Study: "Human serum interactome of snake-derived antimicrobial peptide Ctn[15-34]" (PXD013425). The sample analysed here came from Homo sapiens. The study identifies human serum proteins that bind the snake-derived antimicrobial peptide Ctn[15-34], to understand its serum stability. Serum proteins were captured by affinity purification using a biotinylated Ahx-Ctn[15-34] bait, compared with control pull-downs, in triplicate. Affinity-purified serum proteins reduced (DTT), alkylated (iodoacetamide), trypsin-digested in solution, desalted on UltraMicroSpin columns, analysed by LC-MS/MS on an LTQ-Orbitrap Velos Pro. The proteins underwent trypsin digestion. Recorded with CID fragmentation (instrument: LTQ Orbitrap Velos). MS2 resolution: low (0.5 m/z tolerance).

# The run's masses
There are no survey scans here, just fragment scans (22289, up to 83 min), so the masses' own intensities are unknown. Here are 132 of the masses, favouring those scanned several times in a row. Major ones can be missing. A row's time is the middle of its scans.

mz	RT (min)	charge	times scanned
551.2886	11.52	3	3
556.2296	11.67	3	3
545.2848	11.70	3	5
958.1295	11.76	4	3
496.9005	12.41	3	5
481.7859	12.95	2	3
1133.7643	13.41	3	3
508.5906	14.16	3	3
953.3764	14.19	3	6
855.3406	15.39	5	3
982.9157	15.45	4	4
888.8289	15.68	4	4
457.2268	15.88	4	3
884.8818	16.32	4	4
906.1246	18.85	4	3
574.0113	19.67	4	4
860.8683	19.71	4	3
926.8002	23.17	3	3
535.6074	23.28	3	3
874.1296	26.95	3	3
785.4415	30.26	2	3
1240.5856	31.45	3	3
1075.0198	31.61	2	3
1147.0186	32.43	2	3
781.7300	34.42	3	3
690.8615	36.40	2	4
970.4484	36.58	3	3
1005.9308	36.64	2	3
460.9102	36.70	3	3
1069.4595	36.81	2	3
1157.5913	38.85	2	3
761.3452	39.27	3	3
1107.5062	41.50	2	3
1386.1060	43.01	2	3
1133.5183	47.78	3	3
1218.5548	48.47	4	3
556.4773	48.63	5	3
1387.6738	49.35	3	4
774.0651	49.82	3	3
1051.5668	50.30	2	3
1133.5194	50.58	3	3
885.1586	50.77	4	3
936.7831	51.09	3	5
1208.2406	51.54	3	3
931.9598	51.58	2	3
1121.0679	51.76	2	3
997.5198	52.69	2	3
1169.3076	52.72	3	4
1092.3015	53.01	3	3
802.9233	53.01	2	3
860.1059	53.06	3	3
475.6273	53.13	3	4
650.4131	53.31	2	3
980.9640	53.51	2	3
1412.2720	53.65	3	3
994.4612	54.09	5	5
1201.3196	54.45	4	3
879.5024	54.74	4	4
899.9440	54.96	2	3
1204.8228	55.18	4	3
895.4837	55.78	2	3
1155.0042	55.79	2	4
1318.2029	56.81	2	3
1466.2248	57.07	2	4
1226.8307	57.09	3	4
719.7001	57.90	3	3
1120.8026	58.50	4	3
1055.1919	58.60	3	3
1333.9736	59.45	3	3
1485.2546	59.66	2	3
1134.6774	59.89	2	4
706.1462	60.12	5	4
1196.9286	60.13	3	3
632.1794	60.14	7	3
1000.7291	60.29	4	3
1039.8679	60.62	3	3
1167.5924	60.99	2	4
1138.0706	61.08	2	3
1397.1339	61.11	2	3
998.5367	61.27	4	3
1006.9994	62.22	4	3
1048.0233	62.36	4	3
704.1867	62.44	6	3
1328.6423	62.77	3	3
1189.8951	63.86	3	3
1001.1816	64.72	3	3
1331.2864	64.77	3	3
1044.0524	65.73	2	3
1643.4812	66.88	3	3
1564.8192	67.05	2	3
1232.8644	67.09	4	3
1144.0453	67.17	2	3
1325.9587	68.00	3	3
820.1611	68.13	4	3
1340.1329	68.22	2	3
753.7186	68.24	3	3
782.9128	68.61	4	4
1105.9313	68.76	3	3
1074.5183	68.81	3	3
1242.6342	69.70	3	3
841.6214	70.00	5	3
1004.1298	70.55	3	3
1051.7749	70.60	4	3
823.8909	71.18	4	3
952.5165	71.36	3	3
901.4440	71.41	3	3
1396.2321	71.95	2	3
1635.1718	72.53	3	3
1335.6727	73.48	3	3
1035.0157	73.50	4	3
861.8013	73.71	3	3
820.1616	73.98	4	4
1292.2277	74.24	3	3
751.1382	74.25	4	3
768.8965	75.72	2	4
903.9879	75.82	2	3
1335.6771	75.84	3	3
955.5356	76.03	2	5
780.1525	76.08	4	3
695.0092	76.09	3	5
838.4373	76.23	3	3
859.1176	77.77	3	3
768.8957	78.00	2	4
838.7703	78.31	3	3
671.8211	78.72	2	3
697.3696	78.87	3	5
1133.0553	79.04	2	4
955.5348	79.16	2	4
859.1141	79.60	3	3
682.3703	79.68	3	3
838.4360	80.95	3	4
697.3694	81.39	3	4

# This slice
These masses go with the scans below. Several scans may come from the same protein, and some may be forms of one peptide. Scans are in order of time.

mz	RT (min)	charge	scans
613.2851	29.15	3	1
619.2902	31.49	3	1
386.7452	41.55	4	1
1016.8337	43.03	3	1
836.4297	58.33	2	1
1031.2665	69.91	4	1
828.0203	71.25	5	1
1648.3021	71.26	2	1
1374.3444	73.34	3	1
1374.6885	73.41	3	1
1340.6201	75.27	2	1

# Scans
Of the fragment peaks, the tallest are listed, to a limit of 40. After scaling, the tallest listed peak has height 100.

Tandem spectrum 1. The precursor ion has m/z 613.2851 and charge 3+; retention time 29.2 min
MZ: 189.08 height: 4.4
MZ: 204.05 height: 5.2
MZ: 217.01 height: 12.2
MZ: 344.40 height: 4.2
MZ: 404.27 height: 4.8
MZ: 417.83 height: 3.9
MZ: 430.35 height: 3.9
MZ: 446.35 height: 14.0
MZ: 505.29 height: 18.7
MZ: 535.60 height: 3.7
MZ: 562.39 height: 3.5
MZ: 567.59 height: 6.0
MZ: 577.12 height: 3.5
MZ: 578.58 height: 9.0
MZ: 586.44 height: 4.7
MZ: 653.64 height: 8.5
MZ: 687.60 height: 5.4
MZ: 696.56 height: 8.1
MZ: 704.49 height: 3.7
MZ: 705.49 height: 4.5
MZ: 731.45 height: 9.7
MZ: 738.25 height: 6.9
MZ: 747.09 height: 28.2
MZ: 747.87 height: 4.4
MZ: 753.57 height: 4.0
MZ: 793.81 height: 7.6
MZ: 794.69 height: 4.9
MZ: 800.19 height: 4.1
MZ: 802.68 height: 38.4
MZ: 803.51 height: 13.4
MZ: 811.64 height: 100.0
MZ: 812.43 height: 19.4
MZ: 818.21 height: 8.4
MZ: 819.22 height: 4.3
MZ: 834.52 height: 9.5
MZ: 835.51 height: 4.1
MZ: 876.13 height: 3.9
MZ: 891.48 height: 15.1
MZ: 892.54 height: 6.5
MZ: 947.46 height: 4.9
Ions assigned: 189.08 (a2) | 204.05 (y2) | 217.01 (b2) | 404.27 (y4) | 417.83 (y8++) | 446.35 (y9++) | 505.29 (y5) | 586.44 (y6-H2O) | 696.56 (y13++) | 704.49 (b6) | 747.09 (y14++) | 753.57 (b14++) | 802.68 (y15-H2O++) | 811.64 (y15++) | 818.21 (b15++ or b7) | 834.52 (y8) | 835.51 (y8 M+1) | 876.13 (y16++) | 891.48 (y9) | 892.54 (y9 M+1) | 947.46 (b8)
Candidate sequences:
1. SEETKENEGFT[-18.0106]VTAEGK	likely, 65%
2. SEETKENEGFTVT[-18.0106]AEGK	unlikely, 15%

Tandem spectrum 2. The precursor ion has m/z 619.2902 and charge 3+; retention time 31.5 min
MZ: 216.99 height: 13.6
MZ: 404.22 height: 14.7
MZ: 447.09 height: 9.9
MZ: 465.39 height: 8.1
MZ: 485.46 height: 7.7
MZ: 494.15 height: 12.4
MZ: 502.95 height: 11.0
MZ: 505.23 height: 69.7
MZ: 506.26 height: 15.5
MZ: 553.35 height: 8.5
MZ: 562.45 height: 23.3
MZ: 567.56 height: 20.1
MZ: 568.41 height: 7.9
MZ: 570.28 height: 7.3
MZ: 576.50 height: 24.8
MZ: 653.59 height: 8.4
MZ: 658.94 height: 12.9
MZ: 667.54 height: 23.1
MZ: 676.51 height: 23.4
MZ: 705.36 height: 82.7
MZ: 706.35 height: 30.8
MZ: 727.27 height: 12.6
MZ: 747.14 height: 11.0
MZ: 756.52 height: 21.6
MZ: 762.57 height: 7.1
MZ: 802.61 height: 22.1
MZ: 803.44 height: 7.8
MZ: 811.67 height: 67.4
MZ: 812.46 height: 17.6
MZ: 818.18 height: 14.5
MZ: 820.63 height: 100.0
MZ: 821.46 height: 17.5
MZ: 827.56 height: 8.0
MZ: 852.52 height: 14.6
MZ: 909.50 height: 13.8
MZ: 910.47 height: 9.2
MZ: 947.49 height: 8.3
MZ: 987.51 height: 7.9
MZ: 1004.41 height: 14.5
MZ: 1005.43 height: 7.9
Ions assigned: 216.99 (b2) | 404.22 (y4) | 447.09 (b4) | 465.39 (b8-H2O++) | 502.95 (b9++) | 505.23 (y5) | 506.26 (y5 M+1) | 576.50 (b10++) | 676.51 (b12++) | 705.36 (y7) | 706.35 (y7 M+1) | 727.27 (b13++) | 762.57 (b14++) | 820.63 (y15++) | 852.52 (y8) | 909.50 (y9) | 910.47 (y9 M+1) | 947.49 (b8) | 987.51 (b9-NH3) | 1004.41 (b9) | 1005.43 (b9 M+1)
Candidate sequences:
1. SEETKENEGFTVTAEGK	confident, 99%

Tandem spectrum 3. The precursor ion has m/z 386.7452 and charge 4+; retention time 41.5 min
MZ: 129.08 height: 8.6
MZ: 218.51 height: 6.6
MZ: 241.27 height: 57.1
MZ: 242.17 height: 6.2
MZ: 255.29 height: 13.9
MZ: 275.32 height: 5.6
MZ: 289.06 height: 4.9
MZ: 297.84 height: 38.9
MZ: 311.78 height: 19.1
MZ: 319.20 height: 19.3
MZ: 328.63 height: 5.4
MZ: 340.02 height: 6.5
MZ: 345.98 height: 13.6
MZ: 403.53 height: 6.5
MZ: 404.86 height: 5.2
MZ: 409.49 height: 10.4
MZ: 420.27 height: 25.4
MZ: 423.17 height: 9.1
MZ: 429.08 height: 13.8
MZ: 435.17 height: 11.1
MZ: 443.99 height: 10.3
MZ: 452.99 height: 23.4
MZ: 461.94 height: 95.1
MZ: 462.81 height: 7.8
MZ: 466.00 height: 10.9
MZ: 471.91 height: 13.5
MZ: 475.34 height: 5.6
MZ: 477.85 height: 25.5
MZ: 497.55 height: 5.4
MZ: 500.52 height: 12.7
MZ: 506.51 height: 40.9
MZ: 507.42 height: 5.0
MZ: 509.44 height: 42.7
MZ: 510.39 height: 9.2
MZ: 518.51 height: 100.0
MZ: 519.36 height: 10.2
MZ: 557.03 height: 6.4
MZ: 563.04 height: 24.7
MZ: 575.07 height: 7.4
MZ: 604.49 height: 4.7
Ions assigned: 129.08 (y1-H2O) | 255.29 (b5++) | 311.78 (b6++) | 319.20 (y3) | 345.98 (y9+++) | 404.86 (y7++) | 409.49 (b11+++) | 420.27 (y4) | 435.17 (y12+++) | 452.99 (y8-H2O++) | 461.94 (y8++) | 477.85 (y13+++) | 506.51 (b9++) | 509.44 (b5) | 510.39 (b5 M+1) | 518.51 (y9++) | 563.04 (b10++) | 575.07 (y10++)
Candidate sequences:
1. LKGPLLNKFLTTAK	confident, 99%

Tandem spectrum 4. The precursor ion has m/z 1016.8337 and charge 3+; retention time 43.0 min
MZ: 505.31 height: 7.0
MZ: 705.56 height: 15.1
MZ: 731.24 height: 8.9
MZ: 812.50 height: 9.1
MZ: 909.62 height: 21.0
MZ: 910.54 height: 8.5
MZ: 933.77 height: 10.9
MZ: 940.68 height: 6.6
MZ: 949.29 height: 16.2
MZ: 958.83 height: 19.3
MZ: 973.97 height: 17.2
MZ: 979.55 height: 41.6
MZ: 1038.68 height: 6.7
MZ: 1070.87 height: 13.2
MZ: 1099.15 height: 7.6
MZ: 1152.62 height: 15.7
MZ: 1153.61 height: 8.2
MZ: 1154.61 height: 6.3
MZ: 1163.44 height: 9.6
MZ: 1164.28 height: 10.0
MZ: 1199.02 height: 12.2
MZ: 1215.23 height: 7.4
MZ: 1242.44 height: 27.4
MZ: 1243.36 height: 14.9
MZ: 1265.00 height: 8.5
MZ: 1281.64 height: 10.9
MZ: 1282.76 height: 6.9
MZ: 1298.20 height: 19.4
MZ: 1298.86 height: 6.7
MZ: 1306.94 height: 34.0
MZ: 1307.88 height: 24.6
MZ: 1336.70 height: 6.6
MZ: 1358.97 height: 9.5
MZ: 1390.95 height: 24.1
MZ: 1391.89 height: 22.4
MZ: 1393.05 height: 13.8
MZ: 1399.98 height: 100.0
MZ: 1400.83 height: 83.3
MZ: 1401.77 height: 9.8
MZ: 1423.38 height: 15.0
Compared with scan 2, this peptide measures about 1192.63 Da heavier. The peaks in common include scan 2's y5 and y9. Shifted by that mass, divided by the ion's charge: that scan's b9++ to 1099.15 (b19++ here), b14++ to 1358.97 (b24++ here).
Ions assigned: 505.31 (y5) | 705.56 (y7 or y13++) | 909.62 (y9) | 910.54 (y9 M+1) | 933.77 (y25+++) | 949.29 (b16++) | 979.55 (y26+++) | 1038.68 (y10) | 1070.87 (b18++) | 1099.15 (b19++) | 1152.62 (y11) | 1153.61 (y11 M+1) | 1163.44 (y21++) | 1199.02 (y22++) | 1242.44 (y23++) | 1281.64 (y12) | 1282.76 (y12 M+1) | 1306.94 (y24++) | 1358.97 (b24++) | 1390.95 (y25-H2O++) | 1399.98 (y25++) | 1423.38 (b25++)
Candidate sequences:
1. IHWESASLLRSEETKENEGFTVTAEGK	confident, 99%

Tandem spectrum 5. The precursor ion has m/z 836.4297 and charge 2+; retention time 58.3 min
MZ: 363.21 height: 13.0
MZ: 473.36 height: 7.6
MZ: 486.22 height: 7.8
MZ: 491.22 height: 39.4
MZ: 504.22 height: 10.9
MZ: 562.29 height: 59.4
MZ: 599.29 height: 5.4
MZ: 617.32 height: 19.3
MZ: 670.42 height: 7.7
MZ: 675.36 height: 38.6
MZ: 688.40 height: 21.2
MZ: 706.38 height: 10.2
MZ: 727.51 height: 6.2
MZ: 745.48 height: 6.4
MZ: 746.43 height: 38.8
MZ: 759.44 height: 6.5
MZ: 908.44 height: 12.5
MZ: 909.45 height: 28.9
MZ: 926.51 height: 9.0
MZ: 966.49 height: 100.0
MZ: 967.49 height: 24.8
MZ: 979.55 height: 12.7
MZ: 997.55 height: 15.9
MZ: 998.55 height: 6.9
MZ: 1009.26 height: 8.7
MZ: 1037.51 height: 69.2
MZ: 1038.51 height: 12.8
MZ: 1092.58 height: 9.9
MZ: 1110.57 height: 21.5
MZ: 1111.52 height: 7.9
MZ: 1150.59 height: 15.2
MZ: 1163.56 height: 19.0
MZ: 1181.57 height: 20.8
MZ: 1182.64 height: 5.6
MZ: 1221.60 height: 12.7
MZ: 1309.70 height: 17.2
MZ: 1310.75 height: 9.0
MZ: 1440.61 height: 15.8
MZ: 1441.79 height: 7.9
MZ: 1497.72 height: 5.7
Ions assigned: 363.21 (y3) | 473.36 (y4-H2O) | 491.22 (y4) | 504.22 (b5-H2O) | 562.29 (y5) | 617.32 (b6-H2O) | 675.36 (y6) | 688.40 (b7-H2O) | 706.38 (b7) | 745.48 (b8-H2O) | 746.43 (y7) | 908.44 (b9-H2O) | 909.45 (y8) | 926.51 (b9) | 966.49 (y9) | 967.49 (y9 M+1) | 979.55 (b10-H2O) | 997.55 (b10) | 998.55 (b10 M+1) | 1037.51 (y10) | 1038.51 (y10 M+1) | 1092.58 (b11-H2O) | 1110.57 (b11) | 1111.52 (b11 M+1) | 1150.59 (y11) | 1163.56 (b12-H2O) | 1181.57 (b12) | 1182.64 (b12 M+1) | 1221.60 (y12) | 1309.70 (b13) | 1310.75 (b13 M+1) | 1440.61 (b14) | 1441.79 (b14 M+1) | 1497.72 (b15)
Candidate sequences:
1. SYTVAIAGYALAQMGR	confident, 99%

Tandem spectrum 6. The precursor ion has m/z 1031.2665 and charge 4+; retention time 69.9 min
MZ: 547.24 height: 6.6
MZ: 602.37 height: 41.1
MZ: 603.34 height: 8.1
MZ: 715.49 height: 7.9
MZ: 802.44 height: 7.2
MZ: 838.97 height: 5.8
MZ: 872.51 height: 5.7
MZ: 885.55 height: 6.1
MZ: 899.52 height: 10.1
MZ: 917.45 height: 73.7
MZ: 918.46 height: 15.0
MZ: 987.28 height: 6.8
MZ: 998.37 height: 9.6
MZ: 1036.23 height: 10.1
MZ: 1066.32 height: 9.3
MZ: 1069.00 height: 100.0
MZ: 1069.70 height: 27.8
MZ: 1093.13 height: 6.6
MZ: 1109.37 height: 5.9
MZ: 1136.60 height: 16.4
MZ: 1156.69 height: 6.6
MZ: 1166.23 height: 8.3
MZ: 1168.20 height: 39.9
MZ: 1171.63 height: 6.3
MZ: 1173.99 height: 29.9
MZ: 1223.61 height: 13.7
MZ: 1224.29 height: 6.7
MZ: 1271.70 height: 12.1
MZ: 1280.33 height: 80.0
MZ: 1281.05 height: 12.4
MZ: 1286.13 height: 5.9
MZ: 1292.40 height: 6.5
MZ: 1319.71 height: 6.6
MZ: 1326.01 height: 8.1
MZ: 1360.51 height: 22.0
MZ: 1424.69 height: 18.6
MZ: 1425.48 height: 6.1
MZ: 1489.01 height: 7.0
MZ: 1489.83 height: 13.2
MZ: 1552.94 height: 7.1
Ions assigned: 602.37 (y6) | 603.34 (y6 M+1) | 715.49 (y7) | 802.44 (y8) | 899.52 (y9-NH3) | 1036.23 (b27+++) | 1069.00 (y29+++) | 1173.99 (b31+++) | 1223.61 (y22++) | 1280.33 (y23++) | 1281.05 (b23++) | 1326.01 (b36+++) | 1360.51 (b24++) | 1489.83 (b26++)
Candidate sequences:
1. N[+0.9840]NNEKDMALTAFVLISLQEAKDIC[+57.0215]EEQVNSLPGSITK via the M+1 peak	unlikely, 35%
2. NNNEKDMALTAFVLISLQEAKDIC[+57.0215]EEQVN[+0.9840]SLPGSITK via the M+1 peak	unlikely, 35%

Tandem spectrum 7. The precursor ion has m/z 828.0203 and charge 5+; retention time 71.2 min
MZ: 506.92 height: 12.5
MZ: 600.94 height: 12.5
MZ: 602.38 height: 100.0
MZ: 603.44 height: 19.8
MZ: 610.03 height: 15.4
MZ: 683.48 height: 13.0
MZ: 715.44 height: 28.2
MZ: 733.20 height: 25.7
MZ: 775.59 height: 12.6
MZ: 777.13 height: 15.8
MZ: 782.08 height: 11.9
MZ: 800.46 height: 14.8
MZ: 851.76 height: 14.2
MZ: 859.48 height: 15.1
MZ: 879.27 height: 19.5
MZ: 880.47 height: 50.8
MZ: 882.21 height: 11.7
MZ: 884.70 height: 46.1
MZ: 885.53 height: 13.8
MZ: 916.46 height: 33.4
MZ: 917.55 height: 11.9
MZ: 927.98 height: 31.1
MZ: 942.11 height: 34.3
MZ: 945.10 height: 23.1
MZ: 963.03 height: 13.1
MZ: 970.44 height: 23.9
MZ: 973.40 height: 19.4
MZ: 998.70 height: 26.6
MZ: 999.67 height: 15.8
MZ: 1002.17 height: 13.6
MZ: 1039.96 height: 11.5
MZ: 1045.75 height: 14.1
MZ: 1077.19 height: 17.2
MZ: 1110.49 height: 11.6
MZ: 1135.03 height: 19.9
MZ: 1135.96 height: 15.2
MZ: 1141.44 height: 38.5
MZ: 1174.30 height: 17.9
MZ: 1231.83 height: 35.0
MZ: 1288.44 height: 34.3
Ions assigned: 602.38 (y6) | 603.44 (y6 M+1) | 610.03 (b11++) | 683.48 (b12++) | 715.44 (y7 or b6) | 916.46 (y9) | 917.55 (y9 M+1) | 998.70 (b26+++ or y10-NH3) | 1110.49 (b20++) | 1141.44 (y31+++ or b30+++) | 1174.30 (b21++) | 1231.83 (b22++) | 1288.44 (b23++)
Candidate sequences:
1. NNNEKDM[+15.9949]ALTAFVLISLQEAKDIC[+57.0215]EEQVNSLPGSITK	probable, 90%

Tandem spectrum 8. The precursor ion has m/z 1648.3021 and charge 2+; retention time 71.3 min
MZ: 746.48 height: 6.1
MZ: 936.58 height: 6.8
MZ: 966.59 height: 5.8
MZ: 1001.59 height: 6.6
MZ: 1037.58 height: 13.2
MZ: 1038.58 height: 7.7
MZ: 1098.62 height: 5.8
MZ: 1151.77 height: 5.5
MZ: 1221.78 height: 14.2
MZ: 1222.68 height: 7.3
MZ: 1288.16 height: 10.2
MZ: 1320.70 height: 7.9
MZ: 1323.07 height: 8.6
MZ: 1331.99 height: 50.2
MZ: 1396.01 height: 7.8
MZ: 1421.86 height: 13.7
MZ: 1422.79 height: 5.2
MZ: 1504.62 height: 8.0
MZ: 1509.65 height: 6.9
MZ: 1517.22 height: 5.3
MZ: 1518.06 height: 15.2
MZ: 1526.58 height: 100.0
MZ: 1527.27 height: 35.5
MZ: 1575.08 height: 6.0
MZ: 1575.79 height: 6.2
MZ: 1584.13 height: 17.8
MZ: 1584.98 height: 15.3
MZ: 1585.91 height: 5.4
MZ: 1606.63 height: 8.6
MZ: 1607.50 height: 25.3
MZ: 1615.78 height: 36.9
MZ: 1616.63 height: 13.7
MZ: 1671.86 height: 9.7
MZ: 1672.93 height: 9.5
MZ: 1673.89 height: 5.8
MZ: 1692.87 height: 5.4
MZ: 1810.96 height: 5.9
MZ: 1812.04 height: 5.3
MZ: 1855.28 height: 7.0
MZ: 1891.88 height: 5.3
Ions assigned: 746.48 (y7) | 966.59 (y9) | 1037.58 (y10) | 1038.58 (y10 M+1) | 1221.78 (y12) | 1222.68 (y12 M+1) | 1320.70 (y13) | 1331.99 (y24++) | 1421.86 (y14) | 1422.79 (y14 M+1) | 1526.58 (y27++) | 1575.08 (y28-H2O++) | 1584.13 (y28++) | 1606.63 (b14-NH3) | 1671.86 (y16) | 1672.93 (y16 M+1) | 1692.87 (b15-H2O) | 1810.96 (y17-NH3) | 1812.04 (y17-NH3 M+1)
Candidate sequences:
1. AGDFLEANYMNLQRSYTVAIAGYALAQMGR via the M+1 peak	possible, 50%
2. AGDFLEAN[+0.9840]YMNLQRSYTVAIAGYALAQMGR	unlikely, 15%
3. AGDFLEANYMN[+0.9840]LQRSYTVAIAGYALAQMGR	unlikely, 15%
4. AGDFLEANYMNLQ[+0.9840]RSYTVAIAGYALAQMGR	unlikely, 10%

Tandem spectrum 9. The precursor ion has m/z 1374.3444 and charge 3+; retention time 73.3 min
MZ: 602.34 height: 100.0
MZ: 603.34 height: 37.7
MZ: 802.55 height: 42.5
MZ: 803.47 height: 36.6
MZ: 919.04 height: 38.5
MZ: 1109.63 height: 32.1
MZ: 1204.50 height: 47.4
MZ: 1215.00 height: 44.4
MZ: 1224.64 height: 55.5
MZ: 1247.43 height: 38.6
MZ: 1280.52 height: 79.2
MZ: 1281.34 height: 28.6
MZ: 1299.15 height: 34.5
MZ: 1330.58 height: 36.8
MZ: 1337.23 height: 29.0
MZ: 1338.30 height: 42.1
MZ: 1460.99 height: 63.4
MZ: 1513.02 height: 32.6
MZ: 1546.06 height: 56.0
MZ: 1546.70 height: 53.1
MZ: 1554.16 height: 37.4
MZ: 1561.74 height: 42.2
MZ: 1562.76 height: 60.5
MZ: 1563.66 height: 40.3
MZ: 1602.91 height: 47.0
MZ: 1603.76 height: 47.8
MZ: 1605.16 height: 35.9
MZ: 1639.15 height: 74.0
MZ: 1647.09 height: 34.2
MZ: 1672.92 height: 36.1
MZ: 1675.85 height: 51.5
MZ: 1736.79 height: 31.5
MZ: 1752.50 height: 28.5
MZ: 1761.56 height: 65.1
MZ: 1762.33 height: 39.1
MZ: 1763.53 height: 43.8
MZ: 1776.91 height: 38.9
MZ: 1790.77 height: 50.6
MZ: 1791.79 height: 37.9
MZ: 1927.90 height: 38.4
Ions assigned: 602.34 (y6) | 603.34 (y6 M+1) | 802.55 (y8) | 1280.52 (y23++ or b23++) | 1337.23 (y24++) | 1546.06 (y28++) | 1561.74 (b14) | 1562.76 (y14) | 1563.66 (y14 M+1) | 1602.91 (y29++ or b28++) | 1675.85 (y15) | 1752.50 (y32-H2O++) | 1761.56 (y32++) | 1790.77 (y16) | 1791.79 (y16 M+1)
Candidate sequences:
1. NNNEKDMALTAFVLISLQEAKDIC[+57.0215]EEQVN[+0.9840]SLPGSITK	possible, 55%
2. NNNEKDMALTAFVLISLQEAKDIC[+57.0215]EEQ[+0.9840]VNSLPGSITK	unlikely, 20%

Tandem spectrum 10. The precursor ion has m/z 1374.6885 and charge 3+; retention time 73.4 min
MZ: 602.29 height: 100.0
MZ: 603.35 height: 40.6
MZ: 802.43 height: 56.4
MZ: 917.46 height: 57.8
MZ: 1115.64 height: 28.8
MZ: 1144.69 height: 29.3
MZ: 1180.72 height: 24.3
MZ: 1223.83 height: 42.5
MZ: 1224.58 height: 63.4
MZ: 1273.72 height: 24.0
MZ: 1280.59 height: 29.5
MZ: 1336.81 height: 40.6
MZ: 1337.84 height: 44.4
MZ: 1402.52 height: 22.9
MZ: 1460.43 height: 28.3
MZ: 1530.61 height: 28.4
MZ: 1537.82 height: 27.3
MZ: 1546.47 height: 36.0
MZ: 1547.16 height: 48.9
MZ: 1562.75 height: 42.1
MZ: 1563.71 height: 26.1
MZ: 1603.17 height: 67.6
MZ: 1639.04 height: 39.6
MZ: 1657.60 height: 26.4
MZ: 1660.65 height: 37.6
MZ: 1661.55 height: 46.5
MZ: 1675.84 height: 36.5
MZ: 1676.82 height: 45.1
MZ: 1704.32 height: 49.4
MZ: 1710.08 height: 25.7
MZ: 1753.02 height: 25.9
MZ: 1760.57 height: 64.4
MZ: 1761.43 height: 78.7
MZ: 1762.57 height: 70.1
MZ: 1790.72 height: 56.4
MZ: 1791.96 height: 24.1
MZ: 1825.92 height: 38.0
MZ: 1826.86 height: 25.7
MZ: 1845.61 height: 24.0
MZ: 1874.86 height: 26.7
Ions assigned: 602.29 (y6) | 603.35 (y6 M+1) | 802.43 (y8) | 917.46 (y9) | 1144.69 (y11) | 1180.72 (y21++) | 1223.83 (b22++) | 1224.58 (y22++) | 1273.72 (y12) | 1280.59 (y23++ or b23++) | 1402.52 (y13) | 1460.43 (y26++) | 1546.47 (y28++) | 1562.75 (y14) | 1563.71 (y14 M+1) | 1603.17 (y29++ or b28++) | 1660.65 (b29++) | 1675.84 (y15) | 1676.82 (y15 M+1) | 1760.57 (b31++) | 1761.43 (y32++) | 1790.72 (y16) | 1825.92 (y33++) | 1874.86 (b17)
Candidate sequences:
1. NNNEKDMALTAFVLISLQEAKDIC[+57.0215]EEQVN[+0.9840]SLPGSITK via the M+1 peak	possible, 45%
2. NNNEKDMALTAFVLISLQ[+0.9840]EAKDIC[+57.0215]EEQVN[+0.9840]SLPGSITK	unlikely, 20%

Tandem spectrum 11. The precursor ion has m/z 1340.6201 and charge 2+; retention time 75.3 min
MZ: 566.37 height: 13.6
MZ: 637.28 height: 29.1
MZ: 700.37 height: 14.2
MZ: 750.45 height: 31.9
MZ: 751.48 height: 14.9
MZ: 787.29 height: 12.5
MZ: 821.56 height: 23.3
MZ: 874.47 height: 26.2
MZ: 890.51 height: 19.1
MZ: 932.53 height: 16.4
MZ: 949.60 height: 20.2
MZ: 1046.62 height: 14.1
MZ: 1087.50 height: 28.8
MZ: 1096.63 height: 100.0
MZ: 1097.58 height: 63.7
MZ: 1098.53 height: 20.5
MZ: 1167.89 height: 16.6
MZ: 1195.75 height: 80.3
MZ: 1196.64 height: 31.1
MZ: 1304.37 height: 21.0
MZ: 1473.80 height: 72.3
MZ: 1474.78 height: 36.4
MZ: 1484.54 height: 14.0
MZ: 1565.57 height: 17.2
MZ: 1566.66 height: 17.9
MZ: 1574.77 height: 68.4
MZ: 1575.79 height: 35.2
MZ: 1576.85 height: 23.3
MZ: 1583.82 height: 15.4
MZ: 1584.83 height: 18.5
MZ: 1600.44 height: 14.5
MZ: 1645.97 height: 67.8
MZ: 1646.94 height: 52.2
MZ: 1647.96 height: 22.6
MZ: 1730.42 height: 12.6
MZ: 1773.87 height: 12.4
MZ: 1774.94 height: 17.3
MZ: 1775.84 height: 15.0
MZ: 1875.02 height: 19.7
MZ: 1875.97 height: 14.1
Ions assigned: 566.37 (y4) | 637.28 (y5) | 700.37 (b7-H2O) | 750.45 (y6) | 751.48 (y6 M+1) | 787.29 (b8-H2O) | 821.56 (y7) | 932.53 (y8-NH3) | 949.60 (y8) | 1087.50 (b11-H2O) | 1096.63 (y9) | 1097.58 (y9 M+1) | 1195.75 (y10) | 1196.64 (y10 M+1) | 1473.80 (y12) | 1474.78 (y12 M+1) | 1484.54 (b14) | 1574.77 (y13) | 1575.79 (y13 M+1) | 1583.82 (b15) | 1584.83 (b15 M+1) | 1645.97 (y14) | 1646.94 (y14 M+1) | 1773.87 (y15) | 1875.02 (y16) | 1875.97 (y16 M+1)
Candidate sequences:
1. YYGGGYGSTQATFMVFQALAQYQK via the M+1 peak	likely, 70%
2. YYGGGYGSTQATFMVFQ[+0.9840]ALAQYQK	unlikely, 15%

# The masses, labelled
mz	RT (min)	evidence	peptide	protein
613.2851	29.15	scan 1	SEETKENEGFT[-18.0106]VTAEGK (uncertain)	C3, if the peptide is right
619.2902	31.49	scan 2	SEETKENEGFTVTAEGK	C3
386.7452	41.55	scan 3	LKGPLLNKFLTTAK	C3
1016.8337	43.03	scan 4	IHWESASLLRSEETKENEGFTVTAEGK	C3
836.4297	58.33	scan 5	SYTVAIAGYALAQMGR	C3
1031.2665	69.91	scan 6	N[+0.9840]NNEKDMALTAFVLISLQEAKDIC[+57.0215]EEQVNSLPGSITK via the M+1 peak (only a guess)	C3, if the peptide is right
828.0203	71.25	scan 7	NNNEKDM[+15.9949]ALTAFVLISLQEAKDIC[+57.0215]EEQVNSLPGSITK	C3
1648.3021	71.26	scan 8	AGDFLEANYMNLQRSYTVAIAGYALAQMGR via the M+1 peak (uncertain)	C3
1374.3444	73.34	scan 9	NNNEKDMALTAFVLISLQEAKDIC[+57.0215]EEQVN[+0.9840]SLPGSITK (uncertain)	C3, if the peptide is right
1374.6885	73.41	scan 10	NNNEKDMALTAFVLISLQEAKDIC[+57.0215]EEQVN[+0.9840]SLPGSITK via the M+1 peak (only a guess)	C3, if the peptide is right
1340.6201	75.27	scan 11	YYGGGYGSTQATFMVFQALAQYQK via the M+1 peak (modification uncertain)	C3

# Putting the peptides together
- Scans 2, 3, 4, 5, 7, 8 and 11: 7 peptides of Complement C3 (C3, P01024). These scans cover residues 1135-1215, 1261-1284 and 1311-1337 of its 1663 residues. Scans 1, 6, 9 and 10 may belong here too.